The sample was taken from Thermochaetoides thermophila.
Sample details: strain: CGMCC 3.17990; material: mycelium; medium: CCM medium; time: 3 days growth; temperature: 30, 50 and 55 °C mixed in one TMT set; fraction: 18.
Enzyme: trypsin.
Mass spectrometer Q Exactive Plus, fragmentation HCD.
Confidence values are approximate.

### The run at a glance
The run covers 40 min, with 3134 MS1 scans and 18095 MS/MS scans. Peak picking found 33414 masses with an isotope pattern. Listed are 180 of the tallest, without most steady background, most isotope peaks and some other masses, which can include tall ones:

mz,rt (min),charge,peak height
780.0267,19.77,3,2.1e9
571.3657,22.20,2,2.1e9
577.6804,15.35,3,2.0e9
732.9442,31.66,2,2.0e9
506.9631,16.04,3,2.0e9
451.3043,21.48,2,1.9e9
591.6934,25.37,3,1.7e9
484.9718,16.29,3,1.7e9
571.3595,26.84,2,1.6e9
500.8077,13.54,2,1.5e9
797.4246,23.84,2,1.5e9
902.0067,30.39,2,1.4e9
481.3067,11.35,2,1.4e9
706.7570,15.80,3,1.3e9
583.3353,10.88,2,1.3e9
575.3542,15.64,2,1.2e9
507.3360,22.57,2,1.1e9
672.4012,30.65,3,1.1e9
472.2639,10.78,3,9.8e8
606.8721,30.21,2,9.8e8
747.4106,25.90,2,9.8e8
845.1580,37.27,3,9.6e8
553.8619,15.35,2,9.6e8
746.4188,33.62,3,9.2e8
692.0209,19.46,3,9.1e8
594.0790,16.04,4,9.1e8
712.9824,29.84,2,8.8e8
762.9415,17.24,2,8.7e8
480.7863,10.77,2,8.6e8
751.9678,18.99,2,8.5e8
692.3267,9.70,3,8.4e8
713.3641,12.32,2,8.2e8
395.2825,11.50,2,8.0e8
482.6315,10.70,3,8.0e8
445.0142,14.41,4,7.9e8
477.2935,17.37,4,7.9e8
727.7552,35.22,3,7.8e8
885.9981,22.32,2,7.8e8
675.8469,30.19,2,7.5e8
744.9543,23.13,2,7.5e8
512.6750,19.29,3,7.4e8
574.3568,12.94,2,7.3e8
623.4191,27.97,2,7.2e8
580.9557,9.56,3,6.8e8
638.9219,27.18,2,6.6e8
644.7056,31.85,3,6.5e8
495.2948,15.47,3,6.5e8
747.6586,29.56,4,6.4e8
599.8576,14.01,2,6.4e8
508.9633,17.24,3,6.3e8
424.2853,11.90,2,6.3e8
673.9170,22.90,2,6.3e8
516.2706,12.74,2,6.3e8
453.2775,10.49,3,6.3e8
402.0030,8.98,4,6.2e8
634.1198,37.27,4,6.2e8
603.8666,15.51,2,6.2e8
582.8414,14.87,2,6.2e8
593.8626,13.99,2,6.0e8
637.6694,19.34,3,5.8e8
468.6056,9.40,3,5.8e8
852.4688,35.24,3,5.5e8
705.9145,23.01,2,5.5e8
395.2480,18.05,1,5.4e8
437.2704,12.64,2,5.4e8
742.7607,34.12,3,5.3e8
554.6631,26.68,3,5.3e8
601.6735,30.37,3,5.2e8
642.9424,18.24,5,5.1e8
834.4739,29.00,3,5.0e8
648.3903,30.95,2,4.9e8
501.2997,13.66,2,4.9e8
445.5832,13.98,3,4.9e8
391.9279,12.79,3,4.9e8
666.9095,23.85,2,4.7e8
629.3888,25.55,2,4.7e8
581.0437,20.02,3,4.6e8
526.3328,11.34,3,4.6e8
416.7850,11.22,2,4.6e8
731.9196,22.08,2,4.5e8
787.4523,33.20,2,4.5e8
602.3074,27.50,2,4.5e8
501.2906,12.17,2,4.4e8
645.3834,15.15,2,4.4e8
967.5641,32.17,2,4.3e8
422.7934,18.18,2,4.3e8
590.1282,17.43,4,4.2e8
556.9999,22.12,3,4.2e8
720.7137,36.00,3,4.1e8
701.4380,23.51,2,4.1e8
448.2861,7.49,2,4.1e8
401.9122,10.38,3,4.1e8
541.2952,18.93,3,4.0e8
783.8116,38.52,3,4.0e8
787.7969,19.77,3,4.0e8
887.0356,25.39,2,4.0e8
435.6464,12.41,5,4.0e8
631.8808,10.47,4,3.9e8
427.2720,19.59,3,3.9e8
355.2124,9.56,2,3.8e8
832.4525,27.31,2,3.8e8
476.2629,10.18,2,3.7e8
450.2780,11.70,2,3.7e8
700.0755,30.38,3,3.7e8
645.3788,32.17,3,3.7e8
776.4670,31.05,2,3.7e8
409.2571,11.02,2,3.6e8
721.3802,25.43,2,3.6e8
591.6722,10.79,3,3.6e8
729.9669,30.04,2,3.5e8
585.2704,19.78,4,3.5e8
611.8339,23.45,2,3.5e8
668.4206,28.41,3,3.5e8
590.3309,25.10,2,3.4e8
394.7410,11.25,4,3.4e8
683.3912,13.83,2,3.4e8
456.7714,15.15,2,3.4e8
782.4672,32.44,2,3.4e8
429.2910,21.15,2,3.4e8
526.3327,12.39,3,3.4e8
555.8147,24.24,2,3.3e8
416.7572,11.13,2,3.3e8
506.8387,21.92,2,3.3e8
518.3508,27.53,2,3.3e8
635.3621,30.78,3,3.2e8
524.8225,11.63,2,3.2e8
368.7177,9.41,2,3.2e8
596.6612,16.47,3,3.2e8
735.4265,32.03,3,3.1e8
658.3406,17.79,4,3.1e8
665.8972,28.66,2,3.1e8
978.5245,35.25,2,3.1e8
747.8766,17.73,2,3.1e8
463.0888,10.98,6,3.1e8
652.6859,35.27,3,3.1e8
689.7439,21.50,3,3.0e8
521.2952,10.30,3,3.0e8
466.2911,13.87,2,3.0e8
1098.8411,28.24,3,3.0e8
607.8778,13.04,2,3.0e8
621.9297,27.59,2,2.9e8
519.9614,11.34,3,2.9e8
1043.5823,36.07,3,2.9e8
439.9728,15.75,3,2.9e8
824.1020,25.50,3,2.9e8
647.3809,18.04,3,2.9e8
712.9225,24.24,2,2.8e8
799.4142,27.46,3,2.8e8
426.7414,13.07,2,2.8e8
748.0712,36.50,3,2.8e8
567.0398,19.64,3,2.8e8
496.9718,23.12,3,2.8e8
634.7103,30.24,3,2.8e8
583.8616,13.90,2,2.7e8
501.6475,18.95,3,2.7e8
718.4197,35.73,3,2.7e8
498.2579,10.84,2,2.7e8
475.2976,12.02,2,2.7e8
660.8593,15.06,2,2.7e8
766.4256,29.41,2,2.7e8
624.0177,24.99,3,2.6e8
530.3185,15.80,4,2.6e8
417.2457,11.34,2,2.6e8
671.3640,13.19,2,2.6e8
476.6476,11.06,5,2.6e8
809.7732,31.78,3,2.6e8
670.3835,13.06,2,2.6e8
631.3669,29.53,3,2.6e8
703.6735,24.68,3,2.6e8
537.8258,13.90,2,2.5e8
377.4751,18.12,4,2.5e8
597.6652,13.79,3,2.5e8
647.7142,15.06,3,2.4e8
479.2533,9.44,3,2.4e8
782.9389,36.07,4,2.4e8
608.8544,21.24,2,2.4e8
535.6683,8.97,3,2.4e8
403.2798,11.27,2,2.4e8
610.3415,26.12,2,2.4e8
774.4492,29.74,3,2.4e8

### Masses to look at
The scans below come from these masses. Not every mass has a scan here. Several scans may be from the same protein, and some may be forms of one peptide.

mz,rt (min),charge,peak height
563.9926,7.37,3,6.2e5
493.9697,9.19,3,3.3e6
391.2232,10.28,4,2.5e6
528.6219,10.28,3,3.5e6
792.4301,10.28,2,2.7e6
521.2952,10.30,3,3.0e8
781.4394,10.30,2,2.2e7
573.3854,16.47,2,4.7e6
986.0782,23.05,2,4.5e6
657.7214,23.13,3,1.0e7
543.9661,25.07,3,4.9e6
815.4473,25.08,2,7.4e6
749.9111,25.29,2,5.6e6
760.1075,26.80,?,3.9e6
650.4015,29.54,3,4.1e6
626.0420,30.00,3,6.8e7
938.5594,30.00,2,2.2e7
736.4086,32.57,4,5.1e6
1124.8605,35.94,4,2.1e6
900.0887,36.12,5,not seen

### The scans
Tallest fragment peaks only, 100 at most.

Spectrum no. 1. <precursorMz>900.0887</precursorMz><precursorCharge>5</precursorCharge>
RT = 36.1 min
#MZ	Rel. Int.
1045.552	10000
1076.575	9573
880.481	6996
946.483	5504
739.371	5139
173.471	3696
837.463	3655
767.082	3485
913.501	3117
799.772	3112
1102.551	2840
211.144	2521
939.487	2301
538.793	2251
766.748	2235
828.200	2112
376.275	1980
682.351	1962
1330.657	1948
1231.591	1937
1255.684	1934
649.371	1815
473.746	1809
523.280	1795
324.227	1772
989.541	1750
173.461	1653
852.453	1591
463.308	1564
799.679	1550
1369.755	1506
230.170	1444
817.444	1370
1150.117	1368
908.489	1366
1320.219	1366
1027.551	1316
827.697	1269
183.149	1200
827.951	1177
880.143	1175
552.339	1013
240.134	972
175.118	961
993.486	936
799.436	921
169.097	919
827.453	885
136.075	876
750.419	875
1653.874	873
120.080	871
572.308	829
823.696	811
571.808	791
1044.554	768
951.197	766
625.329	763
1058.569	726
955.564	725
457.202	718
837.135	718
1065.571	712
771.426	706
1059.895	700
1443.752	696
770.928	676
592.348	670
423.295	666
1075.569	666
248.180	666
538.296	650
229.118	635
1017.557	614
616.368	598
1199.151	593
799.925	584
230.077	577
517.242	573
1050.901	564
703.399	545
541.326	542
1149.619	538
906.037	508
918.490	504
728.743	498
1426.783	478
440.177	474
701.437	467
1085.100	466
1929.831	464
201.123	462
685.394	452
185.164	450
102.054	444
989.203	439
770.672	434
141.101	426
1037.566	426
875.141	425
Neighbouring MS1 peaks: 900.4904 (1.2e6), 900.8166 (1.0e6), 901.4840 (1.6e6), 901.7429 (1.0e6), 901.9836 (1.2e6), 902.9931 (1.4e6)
Peaks accounted for: y1 = 376.275 | y2 = 463.308 | y3 = 592.348 | y4 = 649.371 | y5 = 750.419 | y7 = 908.489 | y9 = 1076.575 | y9^2+ = 538.793 | y25^3+ = 1058.569 | b5^2+ = 541.326 | b13^2+ = 1149.619 | b13^3+ = 766.748 | b14^2+ = 1199.151 | b14^3+ = 799.772 | b15^2+ = 1255.684 | b16^2+ = 1320.219 | b16^3+ = 880.481 | b17^2+ = 1369.755 | b17^3+ = 913.501 | b18^3+ = 951.197 | b19^3+ = 989.541 | b20^3+ = 1027.551 | b21^3+ = 1065.571 | PAA internal = 240.134 | LIP internal = 324.227 | LDNN internal = 457.202 | immonium E = 102.054 | tag ion = 230.170 | b13^3+ isotope = 767.082 | b13^2+ isotope = 1150.117
Proposed sequence: [TMT6plex]-HK[TMT6plex]IEDELEK[TMT6plex]VC[Carbamidomethyl]NDVLEVLDNNLIPAASTGESK[TMT6plex] (confident, 99%)
Source protein: 14-3-3 domain-containing protein (CTHT_0054160, G0SBN0, Chaetomium thermophilum)

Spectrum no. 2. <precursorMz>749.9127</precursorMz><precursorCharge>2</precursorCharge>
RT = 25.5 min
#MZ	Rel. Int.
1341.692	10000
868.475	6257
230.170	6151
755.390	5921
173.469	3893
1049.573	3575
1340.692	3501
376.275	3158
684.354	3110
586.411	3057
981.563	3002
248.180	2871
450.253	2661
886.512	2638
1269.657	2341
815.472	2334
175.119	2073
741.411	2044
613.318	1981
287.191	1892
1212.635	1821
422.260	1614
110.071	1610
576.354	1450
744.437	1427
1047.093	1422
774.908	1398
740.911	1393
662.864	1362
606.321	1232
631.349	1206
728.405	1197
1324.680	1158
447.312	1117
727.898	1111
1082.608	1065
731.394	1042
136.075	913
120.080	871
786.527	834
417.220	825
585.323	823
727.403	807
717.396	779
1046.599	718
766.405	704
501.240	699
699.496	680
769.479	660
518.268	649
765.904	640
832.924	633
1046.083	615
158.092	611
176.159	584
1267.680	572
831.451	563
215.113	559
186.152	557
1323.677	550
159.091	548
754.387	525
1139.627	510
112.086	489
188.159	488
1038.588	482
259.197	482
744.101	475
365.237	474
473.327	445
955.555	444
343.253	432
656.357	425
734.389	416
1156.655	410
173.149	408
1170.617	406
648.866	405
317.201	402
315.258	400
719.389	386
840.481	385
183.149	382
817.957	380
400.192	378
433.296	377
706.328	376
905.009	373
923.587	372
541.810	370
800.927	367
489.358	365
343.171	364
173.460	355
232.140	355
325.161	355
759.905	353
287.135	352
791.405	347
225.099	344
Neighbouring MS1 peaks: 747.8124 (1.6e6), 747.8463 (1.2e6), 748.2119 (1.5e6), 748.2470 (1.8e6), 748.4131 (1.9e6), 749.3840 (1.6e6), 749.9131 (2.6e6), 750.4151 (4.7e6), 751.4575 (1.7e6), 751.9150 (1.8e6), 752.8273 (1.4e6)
Peaks accounted for: y1 = 175.119 | y2 = 232.140 | y4 = 417.220 | y5 = 518.268 | y6 = 631.349 | y7 = 744.437 | y8 = 815.472 | y9 = 886.512 | y10 = 1049.573 | y11 = 1212.635 | b1 = 287.191 | b2 = 450.253 | b3 = 613.318 | b4 = 684.354 | b5 = 755.390 | b6 = 868.475 | b7 = 981.563 | b8 = 1082.608 | b9 = 1139.627 | b10 = 1267.680 | y1-17 = 158.092 | y2-17 = 215.113 | y3-17 = 343.171 | y4-17 = 400.192 | y5-17 = 501.240 | y7-17 = 727.403 | a1 = 259.197 | a2 = 422.260 | a3 = 585.323 | a4 = 656.357 | a6 = 840.481 | parent-18^2+ = 740.911 | TGQ internal = 287.135 | immonium R-17 = 112.086 | immonium Y = 136.075 | tag ion = 230.170 | parent-18^2+ isotope = 741.411
Proposed sequence: [TMT6plex]-GYYAALLTGQGR (confident, 99%)
Source protein: Iron-sulfur cluster assembly factor IBA57 homolog, mitochondrial (CTHT_0070650, G0SHN3, Chaetomium thermophilum)

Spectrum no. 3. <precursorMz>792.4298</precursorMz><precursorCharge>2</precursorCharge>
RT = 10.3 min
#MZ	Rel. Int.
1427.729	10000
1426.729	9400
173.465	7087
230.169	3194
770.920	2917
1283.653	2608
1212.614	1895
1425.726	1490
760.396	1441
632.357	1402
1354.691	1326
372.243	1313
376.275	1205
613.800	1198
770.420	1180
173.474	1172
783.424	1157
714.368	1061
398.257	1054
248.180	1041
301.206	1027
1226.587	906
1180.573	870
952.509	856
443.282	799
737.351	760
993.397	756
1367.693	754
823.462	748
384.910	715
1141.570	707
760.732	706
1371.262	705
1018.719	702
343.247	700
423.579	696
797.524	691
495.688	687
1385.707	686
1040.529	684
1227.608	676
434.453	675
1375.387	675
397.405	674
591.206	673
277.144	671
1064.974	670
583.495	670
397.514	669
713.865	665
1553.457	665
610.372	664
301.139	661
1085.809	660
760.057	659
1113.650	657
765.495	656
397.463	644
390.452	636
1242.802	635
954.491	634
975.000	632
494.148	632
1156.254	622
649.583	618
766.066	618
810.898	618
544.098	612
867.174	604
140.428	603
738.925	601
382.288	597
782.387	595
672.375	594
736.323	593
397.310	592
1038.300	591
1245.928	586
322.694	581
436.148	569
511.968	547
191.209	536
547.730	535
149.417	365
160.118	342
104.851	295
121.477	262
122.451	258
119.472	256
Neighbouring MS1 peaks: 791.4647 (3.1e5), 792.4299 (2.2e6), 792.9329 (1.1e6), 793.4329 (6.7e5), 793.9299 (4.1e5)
Peaks accounted for: y1 = 376.275 | y3 = 610.372 | y7 = 1040.529 | y8 = 1141.570 | y9 = 1212.614 | y10 = 1283.653 | b1 = 301.206 | b2 = 372.243 | b3 = 443.282 | b7 = 823.462 | parent-18^2+ = 783.424 | tag ion = 230.169
Proposed sequence: [TMT6plex]-AAATAAHEAYK[TMT6plex] and a sodium ion in place of a proton (+21.982 Da), position not fixed by the fragments (tentative, 40%)
Source protein: 14-3-3 domain-containing protein (CTHT_0054160, G0SBN0, Chaetomium thermophilum), if the peptide is right

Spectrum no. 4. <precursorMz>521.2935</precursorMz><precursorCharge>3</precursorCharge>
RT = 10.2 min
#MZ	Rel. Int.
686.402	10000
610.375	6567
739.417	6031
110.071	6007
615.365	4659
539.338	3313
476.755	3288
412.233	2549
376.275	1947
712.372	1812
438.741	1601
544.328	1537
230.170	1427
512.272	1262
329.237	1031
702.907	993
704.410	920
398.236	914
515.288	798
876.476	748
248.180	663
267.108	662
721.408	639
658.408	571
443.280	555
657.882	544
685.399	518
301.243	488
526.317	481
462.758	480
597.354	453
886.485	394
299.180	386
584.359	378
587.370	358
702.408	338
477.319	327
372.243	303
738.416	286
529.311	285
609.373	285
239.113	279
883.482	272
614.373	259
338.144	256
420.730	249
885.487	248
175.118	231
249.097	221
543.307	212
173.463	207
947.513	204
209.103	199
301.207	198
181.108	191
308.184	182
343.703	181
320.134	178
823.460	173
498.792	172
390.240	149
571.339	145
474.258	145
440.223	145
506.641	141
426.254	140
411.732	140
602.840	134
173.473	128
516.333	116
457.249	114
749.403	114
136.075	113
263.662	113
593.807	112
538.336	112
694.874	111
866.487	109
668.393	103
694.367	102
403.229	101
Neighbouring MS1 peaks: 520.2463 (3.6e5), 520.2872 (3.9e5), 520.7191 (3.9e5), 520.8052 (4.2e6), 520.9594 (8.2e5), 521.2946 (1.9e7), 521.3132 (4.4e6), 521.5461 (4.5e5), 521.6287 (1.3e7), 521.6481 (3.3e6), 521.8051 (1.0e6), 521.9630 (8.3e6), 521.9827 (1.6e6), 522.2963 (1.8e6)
Peaks accounted for: y1 = 376.275 | y2 = 539.338 | y3 = 610.375 | y4 = 739.417 | y5 = 876.476 | y5^2+ = 438.741 | y6 = 947.513 | y6^2+ = 474.258 | b1 = 301.207 | b2 = 372.243 | b3 = 443.280 | b4 = 544.328 | b5 = 615.365 | b6 = 686.402 | b7 = 823.460 | b7^2+ = 412.233 | b8^2+ = 476.755 | b9^2+ = 512.272 | b10^2+ = 593.807 | y4-18 = 721.408 | b4-18 = 526.317 | b5-18 = 597.354 | b6-18 = 668.393 | b7-18^2+ = 403.229 | a4 = 516.333 | a5 = 587.370 | a6 = 658.408 | parent-18^3+ = 515.288 | AH-28 internal = 181.108 | AH internal = 209.103 | HE-28 internal = 239.113 | HE-18 internal = 249.097 | HE internal = 267.108 | AHE-18 internal = 320.134 | AHE internal = 338.144 | immonium H = 110.071 | immonium Y = 136.075 | tag ion = 230.170
Proposed sequence: [TMT6plex]-AAATAAHEAYK[TMT6plex] (confident, 99%)
Source protein: 14-3-3 domain-containing protein (CTHT_0054160, G0SBN0, Chaetomium thermophilum)

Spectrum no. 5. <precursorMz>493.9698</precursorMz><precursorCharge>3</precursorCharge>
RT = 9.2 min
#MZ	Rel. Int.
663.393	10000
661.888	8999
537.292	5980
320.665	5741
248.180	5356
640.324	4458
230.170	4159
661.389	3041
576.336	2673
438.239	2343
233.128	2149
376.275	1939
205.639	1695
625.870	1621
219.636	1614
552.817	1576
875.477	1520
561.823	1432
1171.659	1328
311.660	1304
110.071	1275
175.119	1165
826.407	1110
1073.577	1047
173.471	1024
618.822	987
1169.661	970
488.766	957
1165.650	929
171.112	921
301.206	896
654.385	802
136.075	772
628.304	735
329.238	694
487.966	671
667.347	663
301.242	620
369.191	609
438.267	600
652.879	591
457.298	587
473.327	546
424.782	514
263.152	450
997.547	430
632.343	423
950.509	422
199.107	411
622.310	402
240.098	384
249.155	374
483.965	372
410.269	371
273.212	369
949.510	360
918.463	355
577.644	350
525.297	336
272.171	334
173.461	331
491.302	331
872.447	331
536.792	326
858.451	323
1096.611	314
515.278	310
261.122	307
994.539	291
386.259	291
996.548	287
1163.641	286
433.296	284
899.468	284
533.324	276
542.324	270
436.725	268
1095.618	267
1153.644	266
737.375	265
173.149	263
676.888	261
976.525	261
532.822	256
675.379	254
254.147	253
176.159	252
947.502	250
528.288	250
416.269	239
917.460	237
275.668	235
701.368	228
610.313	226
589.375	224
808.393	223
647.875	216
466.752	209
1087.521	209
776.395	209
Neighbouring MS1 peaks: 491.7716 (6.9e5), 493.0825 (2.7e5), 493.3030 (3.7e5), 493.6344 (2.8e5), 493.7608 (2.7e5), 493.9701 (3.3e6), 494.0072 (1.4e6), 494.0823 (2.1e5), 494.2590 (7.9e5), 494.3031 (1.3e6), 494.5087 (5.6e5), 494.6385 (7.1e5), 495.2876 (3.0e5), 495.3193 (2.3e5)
Peaks accounted for: y1 = 376.275 | y2 = 491.302 | y3^2+ = 424.782 | y5^2+ = 532.822 | y6^2+ = 576.336 | b1 = 329.238 | b2 = 416.269 | b4 = 632.343 | b6^2+ = 552.817 | a1 = 301.242 | parent-18^3+ = 487.966 | tag ion = 230.170 | y5^2+ isotope = 533.324
Proposed sequence: [TMT6plex]-VSSEK[TMT6plex]DK[TMT6plex] (leaning, 65%)
Source protein: MIF4G domain-containing protein (CTHT_0071550, G0SFP0, Chaetomium thermophilum), if the peptide is right

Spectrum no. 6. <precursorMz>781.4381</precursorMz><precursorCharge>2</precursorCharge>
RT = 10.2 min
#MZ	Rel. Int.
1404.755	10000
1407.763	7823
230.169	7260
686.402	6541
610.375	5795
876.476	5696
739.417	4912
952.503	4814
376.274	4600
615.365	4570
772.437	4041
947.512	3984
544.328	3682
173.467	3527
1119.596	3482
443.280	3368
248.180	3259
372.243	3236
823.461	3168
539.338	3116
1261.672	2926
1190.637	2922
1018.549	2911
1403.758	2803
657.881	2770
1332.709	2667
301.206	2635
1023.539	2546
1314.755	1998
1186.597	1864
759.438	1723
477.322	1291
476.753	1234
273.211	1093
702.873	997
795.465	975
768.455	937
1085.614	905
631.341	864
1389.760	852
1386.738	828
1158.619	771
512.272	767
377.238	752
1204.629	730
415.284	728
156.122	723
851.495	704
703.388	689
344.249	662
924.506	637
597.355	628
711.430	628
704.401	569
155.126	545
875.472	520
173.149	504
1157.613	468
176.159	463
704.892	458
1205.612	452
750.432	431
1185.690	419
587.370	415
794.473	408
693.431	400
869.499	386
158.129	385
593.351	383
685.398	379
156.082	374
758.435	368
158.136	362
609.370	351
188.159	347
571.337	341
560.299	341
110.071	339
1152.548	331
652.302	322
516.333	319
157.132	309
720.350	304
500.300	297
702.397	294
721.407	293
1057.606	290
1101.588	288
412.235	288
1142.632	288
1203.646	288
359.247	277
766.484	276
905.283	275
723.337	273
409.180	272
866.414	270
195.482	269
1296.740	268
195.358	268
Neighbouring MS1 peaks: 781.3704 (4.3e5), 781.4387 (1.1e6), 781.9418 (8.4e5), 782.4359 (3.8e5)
Same neutral mass as scan 4, in a different charge state and at about the same time. Shared peaks include scan 4's b8^2+, b9^2+, y1, y2, y3, y4, y5 and y6.
Peaks accounted for: y1 = 376.274 | y2 = 539.338 | y3 = 610.375 | y4 = 739.417 | y5 = 876.476 | y6 = 947.512 | y7 = 1018.549 | y8 = 1119.596 | y8^2+ = 560.299 | y9 = 1190.637 | y10 = 1261.672 | y10^2+ = 631.341 | b1 = 301.206 | b2 = 372.243 | b3 = 443.280 | b4 = 544.328 | b5 = 615.365 | b6 = 686.402 | b7 = 823.461 | b7^2+ = 412.235 | b8 = 952.503 | b8^2+ = 476.753 | b9 = 1023.539 | b9^2+ = 512.272 | b10 = 1186.597 | y1-17 = 359.247 | y3-17 = 593.351 | y4-18 = 721.407 | y8-18 = 1101.588 | b5-18 = 597.355 | a1 = 273.211 | a2 = 344.249 | a3 = 415.284 | a4 = 516.333 | a5 = 587.370 | a7 = 795.465 | a8 = 924.506 | parent-18^2+ = 772.437 | AAHE internal = 409.180 | immonium H = 110.071 | tag ion = 230.169
Proposed sequence: [TMT6plex]-AAATAAHEAYK[TMT6plex] (confident, 99%)
Source protein: 14-3-3 domain-containing protein (CTHT_0054160, G0SBN0, Chaetomium thermophilum)

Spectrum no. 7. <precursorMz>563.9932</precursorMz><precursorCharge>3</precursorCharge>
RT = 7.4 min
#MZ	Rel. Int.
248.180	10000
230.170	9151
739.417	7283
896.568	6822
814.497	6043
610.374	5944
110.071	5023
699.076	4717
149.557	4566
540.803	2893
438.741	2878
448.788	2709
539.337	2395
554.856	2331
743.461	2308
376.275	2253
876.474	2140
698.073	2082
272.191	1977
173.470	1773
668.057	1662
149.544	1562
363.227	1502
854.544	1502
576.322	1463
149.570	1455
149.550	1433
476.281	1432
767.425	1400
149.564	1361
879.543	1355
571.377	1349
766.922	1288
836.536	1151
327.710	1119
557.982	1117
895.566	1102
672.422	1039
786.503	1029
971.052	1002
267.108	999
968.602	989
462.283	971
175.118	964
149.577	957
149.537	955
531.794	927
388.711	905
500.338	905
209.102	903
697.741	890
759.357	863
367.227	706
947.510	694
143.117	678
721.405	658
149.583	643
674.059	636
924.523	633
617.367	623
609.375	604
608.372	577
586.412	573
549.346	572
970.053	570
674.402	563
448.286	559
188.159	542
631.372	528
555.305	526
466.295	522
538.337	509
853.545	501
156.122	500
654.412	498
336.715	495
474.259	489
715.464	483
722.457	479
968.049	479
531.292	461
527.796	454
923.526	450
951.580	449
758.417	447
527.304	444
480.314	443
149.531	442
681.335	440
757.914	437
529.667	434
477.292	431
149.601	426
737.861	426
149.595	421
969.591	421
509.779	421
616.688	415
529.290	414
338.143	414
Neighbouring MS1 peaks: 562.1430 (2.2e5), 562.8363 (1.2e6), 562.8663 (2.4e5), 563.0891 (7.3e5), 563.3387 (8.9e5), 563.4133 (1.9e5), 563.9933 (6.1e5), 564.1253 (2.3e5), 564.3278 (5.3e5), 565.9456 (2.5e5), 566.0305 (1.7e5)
Relative to scan 6, this peptide measures about 128.10 Da heavier. Recurring here: scan 6's y1, y2, y3, y4, y5 and y6. Moved by the same mass: scan 6's b2 to 500.338 (b3 here), b3 to 571.377 (b4 here), b4 to 672.422 (b5 here), b5 to 743.461 (b6 here), b6 to 814.497 (b7 here).
Peaks accounted for: y1 = 376.275 | y2 = 539.337 | y3 = 610.374 | y4 = 739.417 | y5 = 876.474 | y5^2+ = 438.741 | y6 = 947.510 | y6^2+ = 474.259 | y7^2+ = 509.779 | b3 = 500.338 | b4 = 571.377 | b5 = 672.422 | b5^2+ = 336.715 | b6 = 743.461 | b7 = 814.497 | b8^2+ = 476.281 | b9^2+ = 540.803 | b10^2+ = 576.322 | y4-18 = 721.405 | b5-18 = 654.412 | b5-18^2+ = 327.710 | b6-18^2+ = 363.227 | b9-18^2+ = 531.794 | a6 = 715.464 | a7 = 786.503 | AHE internal = 338.143 | immonium H = 110.071 | tag ion = 230.170
Proposed sequence: K[TMT6plex]AAATAAHEAYK[TMT6plex] (leaning, 65%) / [TMT6plex]-KAAATAAHEAYK[TMT6plex] (doubtful, 30%)
Localization is not certain.
Source protein: 14-3-3 domain-containing protein (CTHT_0054160, G0SBN0, Chaetomium thermophilum)

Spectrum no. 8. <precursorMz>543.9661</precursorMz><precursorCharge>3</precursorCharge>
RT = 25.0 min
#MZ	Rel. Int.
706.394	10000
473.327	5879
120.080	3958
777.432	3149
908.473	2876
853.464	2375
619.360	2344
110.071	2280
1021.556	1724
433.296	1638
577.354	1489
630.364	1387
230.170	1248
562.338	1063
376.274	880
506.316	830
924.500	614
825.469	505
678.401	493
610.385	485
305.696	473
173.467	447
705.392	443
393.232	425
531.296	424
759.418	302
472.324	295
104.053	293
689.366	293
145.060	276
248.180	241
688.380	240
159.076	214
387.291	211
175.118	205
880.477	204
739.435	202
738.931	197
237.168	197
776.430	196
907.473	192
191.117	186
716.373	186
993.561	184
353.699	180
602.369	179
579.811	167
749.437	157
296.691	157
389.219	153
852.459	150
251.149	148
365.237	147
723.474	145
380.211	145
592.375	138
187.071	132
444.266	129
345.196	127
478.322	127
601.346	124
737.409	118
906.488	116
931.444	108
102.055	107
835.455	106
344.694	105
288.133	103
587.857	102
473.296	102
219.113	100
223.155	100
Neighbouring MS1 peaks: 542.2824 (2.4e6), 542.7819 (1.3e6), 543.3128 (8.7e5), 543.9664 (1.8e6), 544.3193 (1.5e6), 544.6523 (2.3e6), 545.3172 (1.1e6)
Peaks accounted for: y1 = 376.274 | y2 = 562.338 | y3 = 619.360 | y4^2+ = 353.699 | y5 = 777.432 | y5^2+ = 389.219 | b1 = 393.232 | b2 = 506.316 | b3 = 577.354 | b4 = 706.394 | b5 = 853.464 | b6 = 924.500 | y3-18 = 601.346 | y4-17 = 689.366 | y4-18^2+ = 344.694 | y5-18 = 759.418 | y5-18^2+ = 380.211 | y6-17 = 907.473 | b4-18 = 688.380 | b5-18 = 835.455 | b6-18 = 906.488 | a1 = 365.237 | a2 = 478.322 | a4 = 678.401 | a5 = 825.469 | SG internal = 145.060 | AS internal = 159.076 | FA-28 internal = 191.117 | FA internal = 219.113 | immonium E = 102.055 | immonium F = 120.080 | tag ion = 230.170
Proposed sequence: [TMT6plex]-YLAEFASGE[Carbamidomethyl]K[TMT6plex] (fairly confident, 90%)
Source protein: 14-3-3 domain-containing protein (CTHT_0054160, G0SBN0, Chaetomium thermophilum)

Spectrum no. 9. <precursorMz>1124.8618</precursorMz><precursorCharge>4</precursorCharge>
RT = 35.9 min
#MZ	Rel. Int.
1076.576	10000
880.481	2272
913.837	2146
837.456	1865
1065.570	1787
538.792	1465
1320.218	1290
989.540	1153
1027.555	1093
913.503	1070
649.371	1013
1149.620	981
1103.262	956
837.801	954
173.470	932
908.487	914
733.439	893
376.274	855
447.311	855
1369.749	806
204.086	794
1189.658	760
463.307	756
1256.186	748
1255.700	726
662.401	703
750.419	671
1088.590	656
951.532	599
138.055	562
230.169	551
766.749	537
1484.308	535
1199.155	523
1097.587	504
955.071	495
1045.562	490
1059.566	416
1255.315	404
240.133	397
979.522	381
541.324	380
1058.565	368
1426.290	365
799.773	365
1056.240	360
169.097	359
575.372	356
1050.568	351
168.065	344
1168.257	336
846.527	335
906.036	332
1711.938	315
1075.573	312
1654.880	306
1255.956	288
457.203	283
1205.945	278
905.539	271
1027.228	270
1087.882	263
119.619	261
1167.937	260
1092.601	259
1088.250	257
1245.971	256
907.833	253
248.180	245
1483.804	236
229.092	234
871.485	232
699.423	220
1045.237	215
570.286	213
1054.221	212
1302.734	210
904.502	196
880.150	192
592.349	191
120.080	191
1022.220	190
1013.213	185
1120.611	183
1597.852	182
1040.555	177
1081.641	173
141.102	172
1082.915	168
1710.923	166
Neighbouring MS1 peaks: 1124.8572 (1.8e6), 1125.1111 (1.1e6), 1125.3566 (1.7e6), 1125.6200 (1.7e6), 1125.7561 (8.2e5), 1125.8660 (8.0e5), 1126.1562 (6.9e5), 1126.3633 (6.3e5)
The same neutral mass as scan 1, in a different charge state and at about the same time. Recurring here: that scan's y2, y3, y4, y5, y7, y9, y9^2+ and y25^3+.
Peaks accounted for: y1 = 376.274 | y2 = 463.307 | y3 = 592.349 | y4 = 649.371 | y5 = 750.419 | y6 = 837.456 | y7 = 908.487 | y8 = 979.522 | y9 = 1076.576 | y9^2+ = 538.792 | y10 = 1189.658 | y11 = 1302.734 | y18^2+ = 1050.568 | y25^3+ = 1058.565 | b5 = 1081.641 | b5^2+ = 541.324 | b9^2+ = 905.539 | b10^2+ = 955.071 | b13^2+ = 1149.620 | b13^3+ = 766.749 | b14^2+ = 1199.155 | b14^3+ = 799.773 | b15^2+ = 1255.700 | b16^2+ = 1320.218 | b16^3+ = 880.481 | b17^2+ = 1369.749 | b17^3+ = 913.503 | b18^2+ = 1426.290 | b19^2+ = 1483.804 | b19^3+ = 989.540 | b20^3+ = 1027.555 | b21^2+ = 1597.852 | b21^3+ = 1065.570 | b22^3+ = 1103.262 | b23^2+ = 1710.923 | parent-17^4+ = 1120.611 | PA-28 internal = 141.102 | PA internal = 169.097 | NN internal = 229.092 | PAA internal = 240.133 | LDNN internal = 457.203 | tag ion = 230.169 | b9^2+ isotope = 906.036 | b17^3+ isotope = 913.837 | b19^2+ isotope = 1484.308
Proposed sequence: [TMT6plex]-HK[TMT6plex]IEDELEK[TMT6plex]VC[Carbamidomethyl]NDVLEVLDNNLIPAASTGESK[TMT6plex] (confident, 99%)
Source protein: 14-3-3 domain-containing protein (CTHT_0054160, G0SBN0, Chaetomium thermophilum)

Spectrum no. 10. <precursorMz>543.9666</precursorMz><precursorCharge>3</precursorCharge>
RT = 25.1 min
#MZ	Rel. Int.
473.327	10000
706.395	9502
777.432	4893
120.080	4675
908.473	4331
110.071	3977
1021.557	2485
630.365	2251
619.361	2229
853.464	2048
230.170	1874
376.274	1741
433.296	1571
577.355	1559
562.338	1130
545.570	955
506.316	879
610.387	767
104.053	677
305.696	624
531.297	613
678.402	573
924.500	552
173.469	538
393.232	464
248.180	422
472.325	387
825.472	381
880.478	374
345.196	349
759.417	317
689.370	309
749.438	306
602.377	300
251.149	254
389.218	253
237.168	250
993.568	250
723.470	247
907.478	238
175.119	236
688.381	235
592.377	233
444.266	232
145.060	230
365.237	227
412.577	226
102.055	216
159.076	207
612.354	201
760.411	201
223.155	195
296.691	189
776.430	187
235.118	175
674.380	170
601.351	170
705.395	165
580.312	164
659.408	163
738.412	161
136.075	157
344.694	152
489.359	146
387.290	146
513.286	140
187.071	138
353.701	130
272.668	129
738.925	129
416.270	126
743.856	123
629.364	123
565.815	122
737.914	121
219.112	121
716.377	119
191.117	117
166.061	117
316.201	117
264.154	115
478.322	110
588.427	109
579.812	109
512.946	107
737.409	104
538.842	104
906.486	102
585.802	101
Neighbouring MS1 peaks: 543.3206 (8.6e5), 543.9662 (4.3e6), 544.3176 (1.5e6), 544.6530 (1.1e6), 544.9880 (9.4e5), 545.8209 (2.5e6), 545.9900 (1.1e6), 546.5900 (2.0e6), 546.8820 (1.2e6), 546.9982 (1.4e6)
The same precursor as scan 8 and at about the same time. Recurring here: that scan's b5, b6, y1, y2, y3, y4^2+, y5 and y5^2+.
Peaks accounted for: y1 = 376.274 | y2 = 562.338 | y3 = 619.361 | y4^2+ = 353.701 | y5 = 777.432 | y5^2+ = 389.218 | b1 = 393.232 | b2 = 506.316 | b3 = 577.355 | b4 = 706.395 | b5 = 853.464 | b6 = 924.500 | y2-18^2+ = 272.668 | y3-18 = 601.351 | y4-17 = 689.370 | y4-18^2+ = 344.694 | y5-18 = 759.417 | y6-17 = 907.478 | b4-18 = 688.381 | b6-18 = 906.486 | a1 = 365.237 | a2 = 478.322 | a4 = 678.402 | a5 = 825.472 | SG internal = 145.060 | AS internal = 159.076 | FA-28 internal = 191.117 | FA internal = 219.112 | immonium E = 102.055 | immonium F = 120.080 | immonium Y = 136.075 | tag ion = 230.170
Proposed sequence: [TMT6plex]-YLAEFASGE[Carbamidomethyl]K[TMT6plex] (fairly confident, 90%)
Source protein: 14-3-3 domain-containing protein (CTHT_0054160, G0SBN0, Chaetomium thermophilum)

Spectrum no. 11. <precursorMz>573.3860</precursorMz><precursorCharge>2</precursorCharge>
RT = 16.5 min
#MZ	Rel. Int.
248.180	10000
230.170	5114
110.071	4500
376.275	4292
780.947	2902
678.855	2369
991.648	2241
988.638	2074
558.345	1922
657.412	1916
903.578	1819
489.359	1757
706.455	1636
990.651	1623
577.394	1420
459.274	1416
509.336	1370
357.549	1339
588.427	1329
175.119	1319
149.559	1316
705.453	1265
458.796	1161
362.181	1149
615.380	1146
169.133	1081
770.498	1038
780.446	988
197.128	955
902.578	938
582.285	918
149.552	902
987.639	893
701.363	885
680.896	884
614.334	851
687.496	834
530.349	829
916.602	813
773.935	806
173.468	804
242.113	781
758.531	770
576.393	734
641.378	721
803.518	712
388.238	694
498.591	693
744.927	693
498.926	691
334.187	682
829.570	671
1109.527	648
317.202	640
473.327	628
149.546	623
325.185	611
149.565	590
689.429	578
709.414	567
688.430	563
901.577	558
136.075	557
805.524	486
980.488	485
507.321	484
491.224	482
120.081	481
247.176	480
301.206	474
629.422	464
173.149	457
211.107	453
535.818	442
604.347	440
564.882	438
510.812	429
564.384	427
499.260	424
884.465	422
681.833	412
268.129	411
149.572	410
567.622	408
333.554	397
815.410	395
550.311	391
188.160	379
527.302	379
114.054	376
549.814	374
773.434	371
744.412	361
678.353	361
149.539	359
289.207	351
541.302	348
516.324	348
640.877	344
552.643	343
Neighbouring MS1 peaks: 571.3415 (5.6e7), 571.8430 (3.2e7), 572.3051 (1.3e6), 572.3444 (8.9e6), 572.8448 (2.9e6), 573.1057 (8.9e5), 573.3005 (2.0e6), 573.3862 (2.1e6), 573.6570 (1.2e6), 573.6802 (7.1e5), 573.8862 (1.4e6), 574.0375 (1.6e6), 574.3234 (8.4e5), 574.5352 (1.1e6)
Peaks accounted for: y1 = 376.275 | y2 = 489.359 | y3 = 588.427 | y4 = 687.496 | y5 = 758.531 | y6 = 829.570 | b1 = 317.202 | b2 = 388.238 | b3 = 459.274 | b4 = 558.345 | b5 = 657.412 | b6 = 770.498 | a1 = 289.207 | a4 = 530.349 | parent-18^2+ = 564.384 | tag ion = 230.170 | parent-18^2+ isotope = 564.882
Proposed sequence: [TMT6plex]-SAAVVIK[TMT6plex] (confident, 99%)
Source protein: MIF4G domain-containing protein (CTHT_0071550, G0SFP0, Chaetomium thermophilum)

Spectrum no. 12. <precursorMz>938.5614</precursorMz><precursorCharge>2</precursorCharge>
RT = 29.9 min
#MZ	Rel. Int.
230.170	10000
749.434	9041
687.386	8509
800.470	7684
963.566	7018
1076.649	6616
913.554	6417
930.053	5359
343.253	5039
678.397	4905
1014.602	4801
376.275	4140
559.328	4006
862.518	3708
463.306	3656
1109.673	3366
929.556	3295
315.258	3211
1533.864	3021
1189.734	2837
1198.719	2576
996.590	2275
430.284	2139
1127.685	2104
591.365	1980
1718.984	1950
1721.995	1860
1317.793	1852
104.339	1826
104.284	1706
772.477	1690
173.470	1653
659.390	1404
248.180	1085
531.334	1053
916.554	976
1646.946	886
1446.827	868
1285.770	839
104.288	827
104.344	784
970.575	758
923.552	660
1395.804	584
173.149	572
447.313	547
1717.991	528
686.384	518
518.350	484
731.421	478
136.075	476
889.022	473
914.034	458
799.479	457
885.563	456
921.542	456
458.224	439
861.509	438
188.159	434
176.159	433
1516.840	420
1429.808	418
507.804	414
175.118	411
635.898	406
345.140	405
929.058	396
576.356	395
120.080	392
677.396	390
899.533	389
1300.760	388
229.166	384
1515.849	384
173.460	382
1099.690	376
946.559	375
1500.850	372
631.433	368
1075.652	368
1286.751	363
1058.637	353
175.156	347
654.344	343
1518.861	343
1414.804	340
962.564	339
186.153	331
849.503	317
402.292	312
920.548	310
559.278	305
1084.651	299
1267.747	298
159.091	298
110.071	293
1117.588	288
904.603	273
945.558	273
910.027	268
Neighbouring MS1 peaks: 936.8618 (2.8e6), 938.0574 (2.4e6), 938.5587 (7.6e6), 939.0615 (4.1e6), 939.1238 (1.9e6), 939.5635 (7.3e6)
Peaks accounted for: y1 = 376.275 | y2 = 463.306 | y3 = 591.365 | y4 = 678.397 | y5 = 749.434 | y6 = 862.518 | y7 = 963.566 | y8 = 1076.649 | y9 = 1189.734 | y10 = 1317.793 | y11 = 1446.827 | y12 = 1533.864 | b1 = 343.253 | b2 = 430.284 | b3 = 559.328 | b4 = 687.386 | b5 = 800.470 | b6 = 913.554 | b7 = 1014.602 | b8 = 1127.685 | b9 = 1198.719 | b12 = 1500.850 | y5-18 = 731.421 | y7-18 = 945.558 | y8-18 = 1058.637 | y10-17 = 1300.760 | y11-17 = 1429.808 | y12-18 = 1515.849 | y12-17 = 1516.840 | b7-18 = 996.590 | b8-18 = 1109.673 | b10-18 = 1267.747 | b11-18 = 1395.804 | a1 = 315.258 | a2 = 402.292 | a3 = 531.334 | a4 = 659.390 | a5 = 772.477 | a6 = 885.563 | a8 = 1099.690 | parent-18^2+ = 929.556 | parent-17^2+ = 930.053 | SEQ internal = 345.140 | SEQI internal = 458.224 | tag ion = 230.170
Proposed sequence: [TMT6plex]-ISEQILTIASQSK[TMT6plex] (confident, 99%)
Source protein: MIF4G domain-containing protein (CTHT_0071550, G0SFP0, Chaetomium thermophilum)

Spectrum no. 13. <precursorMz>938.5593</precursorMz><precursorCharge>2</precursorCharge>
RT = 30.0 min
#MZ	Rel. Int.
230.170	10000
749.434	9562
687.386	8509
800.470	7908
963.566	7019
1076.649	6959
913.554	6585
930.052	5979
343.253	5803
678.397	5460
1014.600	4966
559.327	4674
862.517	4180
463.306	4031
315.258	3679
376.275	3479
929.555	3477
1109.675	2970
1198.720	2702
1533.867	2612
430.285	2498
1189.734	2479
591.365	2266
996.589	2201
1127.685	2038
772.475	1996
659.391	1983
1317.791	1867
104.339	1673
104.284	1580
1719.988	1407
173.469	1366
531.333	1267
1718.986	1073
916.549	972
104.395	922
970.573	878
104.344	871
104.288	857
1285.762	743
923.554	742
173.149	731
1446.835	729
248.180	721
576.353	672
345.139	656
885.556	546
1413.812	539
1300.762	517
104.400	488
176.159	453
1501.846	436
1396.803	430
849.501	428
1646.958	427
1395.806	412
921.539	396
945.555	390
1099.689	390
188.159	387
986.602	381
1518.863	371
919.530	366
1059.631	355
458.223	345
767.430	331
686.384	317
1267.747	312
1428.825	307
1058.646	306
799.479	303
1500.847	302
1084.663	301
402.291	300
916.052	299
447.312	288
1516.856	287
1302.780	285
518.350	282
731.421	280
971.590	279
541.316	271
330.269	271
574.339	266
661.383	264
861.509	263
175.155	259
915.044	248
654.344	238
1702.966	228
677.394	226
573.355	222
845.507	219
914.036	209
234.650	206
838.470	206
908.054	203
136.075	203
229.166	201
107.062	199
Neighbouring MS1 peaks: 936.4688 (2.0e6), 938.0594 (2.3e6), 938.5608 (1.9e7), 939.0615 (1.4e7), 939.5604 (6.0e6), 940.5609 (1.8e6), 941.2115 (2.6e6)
The same precursor as scan 12 and at about the same time. Recurring here: scan 12's y5, y6, y7, y8, y9, y10, y11 and y12.
Peaks accounted for: y1 = 376.275 | y2 = 463.306 | y3 = 591.365 | y4 = 678.397 | y5 = 749.434 | y6 = 862.517 | y7 = 963.566 | y8 = 1076.649 | y9 = 1189.734 | y10 = 1317.791 | y11 = 1446.835 | y12 = 1533.867 | y12^2+ = 767.430 | b1 = 343.253 | b2 = 430.285 | b3 = 559.327 | b4 = 687.386 | b5 = 800.470 | b6 = 913.554 | b7 = 1014.600 | b8 = 1127.685 | b9 = 1198.720 | b10 = 1285.762 | b11 = 1413.812 | b12 = 1500.847 | y3-18 = 573.355 | y3-17 = 574.339 | y5-18 = 731.421 | y7-18 = 945.555 | y8-18 = 1058.646 | y8-17 = 1059.631 | y10-17 = 1300.762 | y11-18 = 1428.825 | b3-18 = 541.316 | b7-18 = 996.589 | b8-18 = 1109.675 | b10-18 = 1267.747 | b11-18 = 1395.806 | a1 = 315.258 | a2 = 402.291 | a3 = 531.333 | a4 = 659.391 | a5 = 772.475 | a6 = 885.556 | a7 = 986.602 | a8 = 1099.689 | parent-18^2+ = 929.555 | parent-17^2+ = 930.052 | SEQ internal = 345.139 | SEQI internal = 458.223 | tag ion = 230.170 | b11-18 isotope = 1396.803 | b12 isotope = 1501.846
Proposed sequence: [TMT6plex]-ISEQILTIASQSK[TMT6plex] (confident, 99%)
Source protein: MIF4G domain-containing protein (CTHT_0071550, G0SFP0, Chaetomium thermophilum)

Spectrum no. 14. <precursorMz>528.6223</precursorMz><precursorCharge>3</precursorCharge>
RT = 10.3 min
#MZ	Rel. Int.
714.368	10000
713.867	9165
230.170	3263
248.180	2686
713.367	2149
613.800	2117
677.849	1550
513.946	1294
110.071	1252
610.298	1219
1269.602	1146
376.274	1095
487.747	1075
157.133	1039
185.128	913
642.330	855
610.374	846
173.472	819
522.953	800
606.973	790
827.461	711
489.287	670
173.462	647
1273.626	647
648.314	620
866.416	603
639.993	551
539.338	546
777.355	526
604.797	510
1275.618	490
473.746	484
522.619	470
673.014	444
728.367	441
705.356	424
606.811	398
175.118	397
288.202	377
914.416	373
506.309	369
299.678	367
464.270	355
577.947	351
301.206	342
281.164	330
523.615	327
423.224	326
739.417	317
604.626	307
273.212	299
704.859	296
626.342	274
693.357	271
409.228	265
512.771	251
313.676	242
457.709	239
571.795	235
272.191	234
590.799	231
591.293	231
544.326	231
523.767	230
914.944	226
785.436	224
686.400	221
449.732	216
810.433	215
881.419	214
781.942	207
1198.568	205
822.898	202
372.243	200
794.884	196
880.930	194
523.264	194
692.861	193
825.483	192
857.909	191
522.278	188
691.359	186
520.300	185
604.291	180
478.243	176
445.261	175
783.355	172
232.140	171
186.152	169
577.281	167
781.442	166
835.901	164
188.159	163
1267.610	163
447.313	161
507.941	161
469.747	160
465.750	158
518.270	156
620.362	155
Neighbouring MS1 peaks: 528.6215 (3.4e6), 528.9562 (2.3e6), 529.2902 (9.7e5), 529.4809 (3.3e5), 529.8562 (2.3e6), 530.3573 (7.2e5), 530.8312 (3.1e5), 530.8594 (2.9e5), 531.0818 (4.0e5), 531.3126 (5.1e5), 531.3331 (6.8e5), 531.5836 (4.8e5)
Peaks accounted for: none
Proposed sequence: not identified

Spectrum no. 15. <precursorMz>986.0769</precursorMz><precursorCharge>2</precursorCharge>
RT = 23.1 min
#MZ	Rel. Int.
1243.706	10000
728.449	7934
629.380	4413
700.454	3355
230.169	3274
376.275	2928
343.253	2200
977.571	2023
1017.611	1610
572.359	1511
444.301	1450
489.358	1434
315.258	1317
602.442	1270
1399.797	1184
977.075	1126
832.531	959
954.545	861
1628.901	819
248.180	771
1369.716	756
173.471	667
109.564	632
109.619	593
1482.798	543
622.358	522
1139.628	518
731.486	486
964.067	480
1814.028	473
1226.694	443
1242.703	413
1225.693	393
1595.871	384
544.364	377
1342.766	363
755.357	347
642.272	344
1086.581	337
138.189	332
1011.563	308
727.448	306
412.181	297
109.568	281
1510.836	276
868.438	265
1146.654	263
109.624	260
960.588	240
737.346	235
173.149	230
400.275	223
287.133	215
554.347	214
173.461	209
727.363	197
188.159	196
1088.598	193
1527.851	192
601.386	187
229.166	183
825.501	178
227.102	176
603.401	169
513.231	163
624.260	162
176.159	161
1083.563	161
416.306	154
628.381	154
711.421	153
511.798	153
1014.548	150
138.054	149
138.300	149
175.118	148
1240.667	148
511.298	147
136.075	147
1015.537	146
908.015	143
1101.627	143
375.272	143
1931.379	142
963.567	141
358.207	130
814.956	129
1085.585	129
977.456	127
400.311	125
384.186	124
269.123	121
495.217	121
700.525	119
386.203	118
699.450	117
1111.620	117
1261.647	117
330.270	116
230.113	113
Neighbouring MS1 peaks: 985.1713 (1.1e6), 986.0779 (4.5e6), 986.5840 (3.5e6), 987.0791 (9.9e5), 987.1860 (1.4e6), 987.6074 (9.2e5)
Peaks accounted for: y1 = 376.275 | y2 = 489.358 | y3 = 602.442 | y4 = 731.486 | y5 = 832.531 | y6 = 960.588 | y7 = 1017.611 | y8 = 1146.654 | y9 = 1243.706 | y9^2+ = 622.358 | y10 = 1342.766 | y11 = 1399.797 | y12 = 1527.851 | y13 = 1628.901 | y13^2+ = 814.956 | b1 = 343.253 | b2 = 444.301 | b3 = 572.359 | b4 = 629.380 | b5 = 728.449 | b6 = 825.501 | b7 = 954.545 | b8 = 1011.563 | b9 = 1139.628 | b10 = 1240.667 | b11 = 1369.716 | b12 = 1482.798 | b13 = 1595.871 | y9-18 = 1225.693 | y12-17 = 1510.836 | b3-18 = 554.347 | b5-17 = 711.421 | a1 = 315.258 | a2 = 416.306 | a3 = 544.364 | a4 = 601.386 | a5 = 700.454 | parent-18^2+ = 977.075 | parent-17^2+ = 977.571 | PE internal = 227.102 | TQ internal = 230.113 | TQG-18 internal = 269.123 | TQG internal = 287.133 | TQGV internal = 386.203 | PEGQ internal = 412.181 | PEGQT internal = 513.231 | PEGQTE internal = 642.272 | tag ion = 230.169 | y9-18 isotope = 1226.694
Proposed sequence: [TMT6plex]-ITQGVPEGQTELLK[TMT6plex] (confident, 99%)
Source protein: Iron-sulfur cluster assembly factor IBA57 homolog, mitochondrial (CTHT_0070650, G0SHN3, Chaetomium thermophilum)

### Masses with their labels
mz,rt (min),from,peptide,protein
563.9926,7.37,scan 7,K[TMT6plex]AAATAAHEAYK[TMT6plex] (site uncertain),14-3-3 domain-containing protein (G0SBN0)
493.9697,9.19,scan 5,[TMT6plex]-VSSEK[TMT6plex]DK[TMT6plex] (uncertain),"MIF4G domain-containing protein (G0SFP0), if the peptide is right"
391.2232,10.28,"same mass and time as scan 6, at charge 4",[TMT6plex]-AAATAAHEAYK[TMT6plex],14-3-3 domain-containing protein (G0SBN0)
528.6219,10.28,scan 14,unknown,-
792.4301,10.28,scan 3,[TMT6plex]-AAATAAHEAYK[TMT6plex] + a sodium ion in place of a proton (+21.982 Da) (site open) (only a guess),"14-3-3 domain-containing protein (G0SBN0), if the peptide is right"
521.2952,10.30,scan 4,[TMT6plex]-AAATAAHEAYK[TMT6plex],14-3-3 domain-containing protein (G0SBN0)
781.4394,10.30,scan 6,[TMT6plex]-AAATAAHEAYK[TMT6plex],14-3-3 domain-containing protein (G0SBN0)
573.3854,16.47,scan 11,[TMT6plex]-SAAVVIK[TMT6plex],MIF4G domain-containing protein (G0SFP0)
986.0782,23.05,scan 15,[TMT6plex]-ITQGVPEGQTELLK[TMT6plex],"Iron-sulfur cluster assembly factor IBA57 homolog, mitochondrial (G0SHN3)"
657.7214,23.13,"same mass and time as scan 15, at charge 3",[TMT6plex]-ITQGVPEGQTELLK[TMT6plex],"Iron-sulfur cluster assembly factor IBA57 homolog, mitochondrial (G0SHN3)"
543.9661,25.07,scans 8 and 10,[TMT6plex]-YLAEFASGE[Carbamidomethyl]K[TMT6plex],14-3-3 domain-containing protein (G0SBN0)
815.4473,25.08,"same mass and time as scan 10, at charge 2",[TMT6plex]-YLAEFASGE[Carbamidomethyl]K[TMT6plex],14-3-3 domain-containing protein (G0SBN0)
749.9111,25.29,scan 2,[TMT6plex]-GYYAALLTGQGR,"Iron-sulfur cluster assembly factor IBA57 homolog, mitochondrial (G0SHN3)"
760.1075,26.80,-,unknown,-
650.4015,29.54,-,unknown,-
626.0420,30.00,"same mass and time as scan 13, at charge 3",[TMT6plex]-ISEQILTIASQSK[TMT6plex],MIF4G domain-containing protein (G0SFP0)
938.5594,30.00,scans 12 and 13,[TMT6plex]-ISEQILTIASQSK[TMT6plex],MIF4G domain-containing protein (G0SFP0)
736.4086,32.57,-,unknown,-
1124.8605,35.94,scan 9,[TMT6plex]-HK[TMT6plex]IEDELEK[TMT6plex]VC[Carbamidomethyl]NDVLEVLDNNLIPAASTGESK[TMT6plex],14-3-3 domain-containing protein (G0SBN0)
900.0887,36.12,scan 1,[TMT6plex]-HK[TMT6plex]IEDELEK[TMT6plex]VC[Carbamidomethyl]NDVLEVLDNNLIPAASTGESK[TMT6plex],14-3-3 domain-containing protein (G0SBN0)

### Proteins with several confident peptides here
- Scans 1, 4, 6, 7, 8, 9 and 10: 4 peptides of 14-3-3 domain-containing protein (CTHT_0054160, G0SBN0, Chaetomium thermophilum). These scans cover residues 88-119, 132-141 and 143-154 of its 269 residues. Scan 3 may belong here too.
- Scans 2 and 15: 2 peptides of Iron-sulfur cluster assembly factor IBA57 homolog, mitochondrial (CTHT_0070650, G0SHN3, Chaetomium thermophilum). These scans cover residues 126-137 and 269-282 of its 476 residues.
- Scans 11, 12 and 13: 2 peptides of MIF4G domain-containing protein (CTHT_0071550, G0SFP0, Chaetomium thermophilum). These scans cover residues 565-571 and 1211-1223 of its 1608 residues. Scan 5 may belong here too.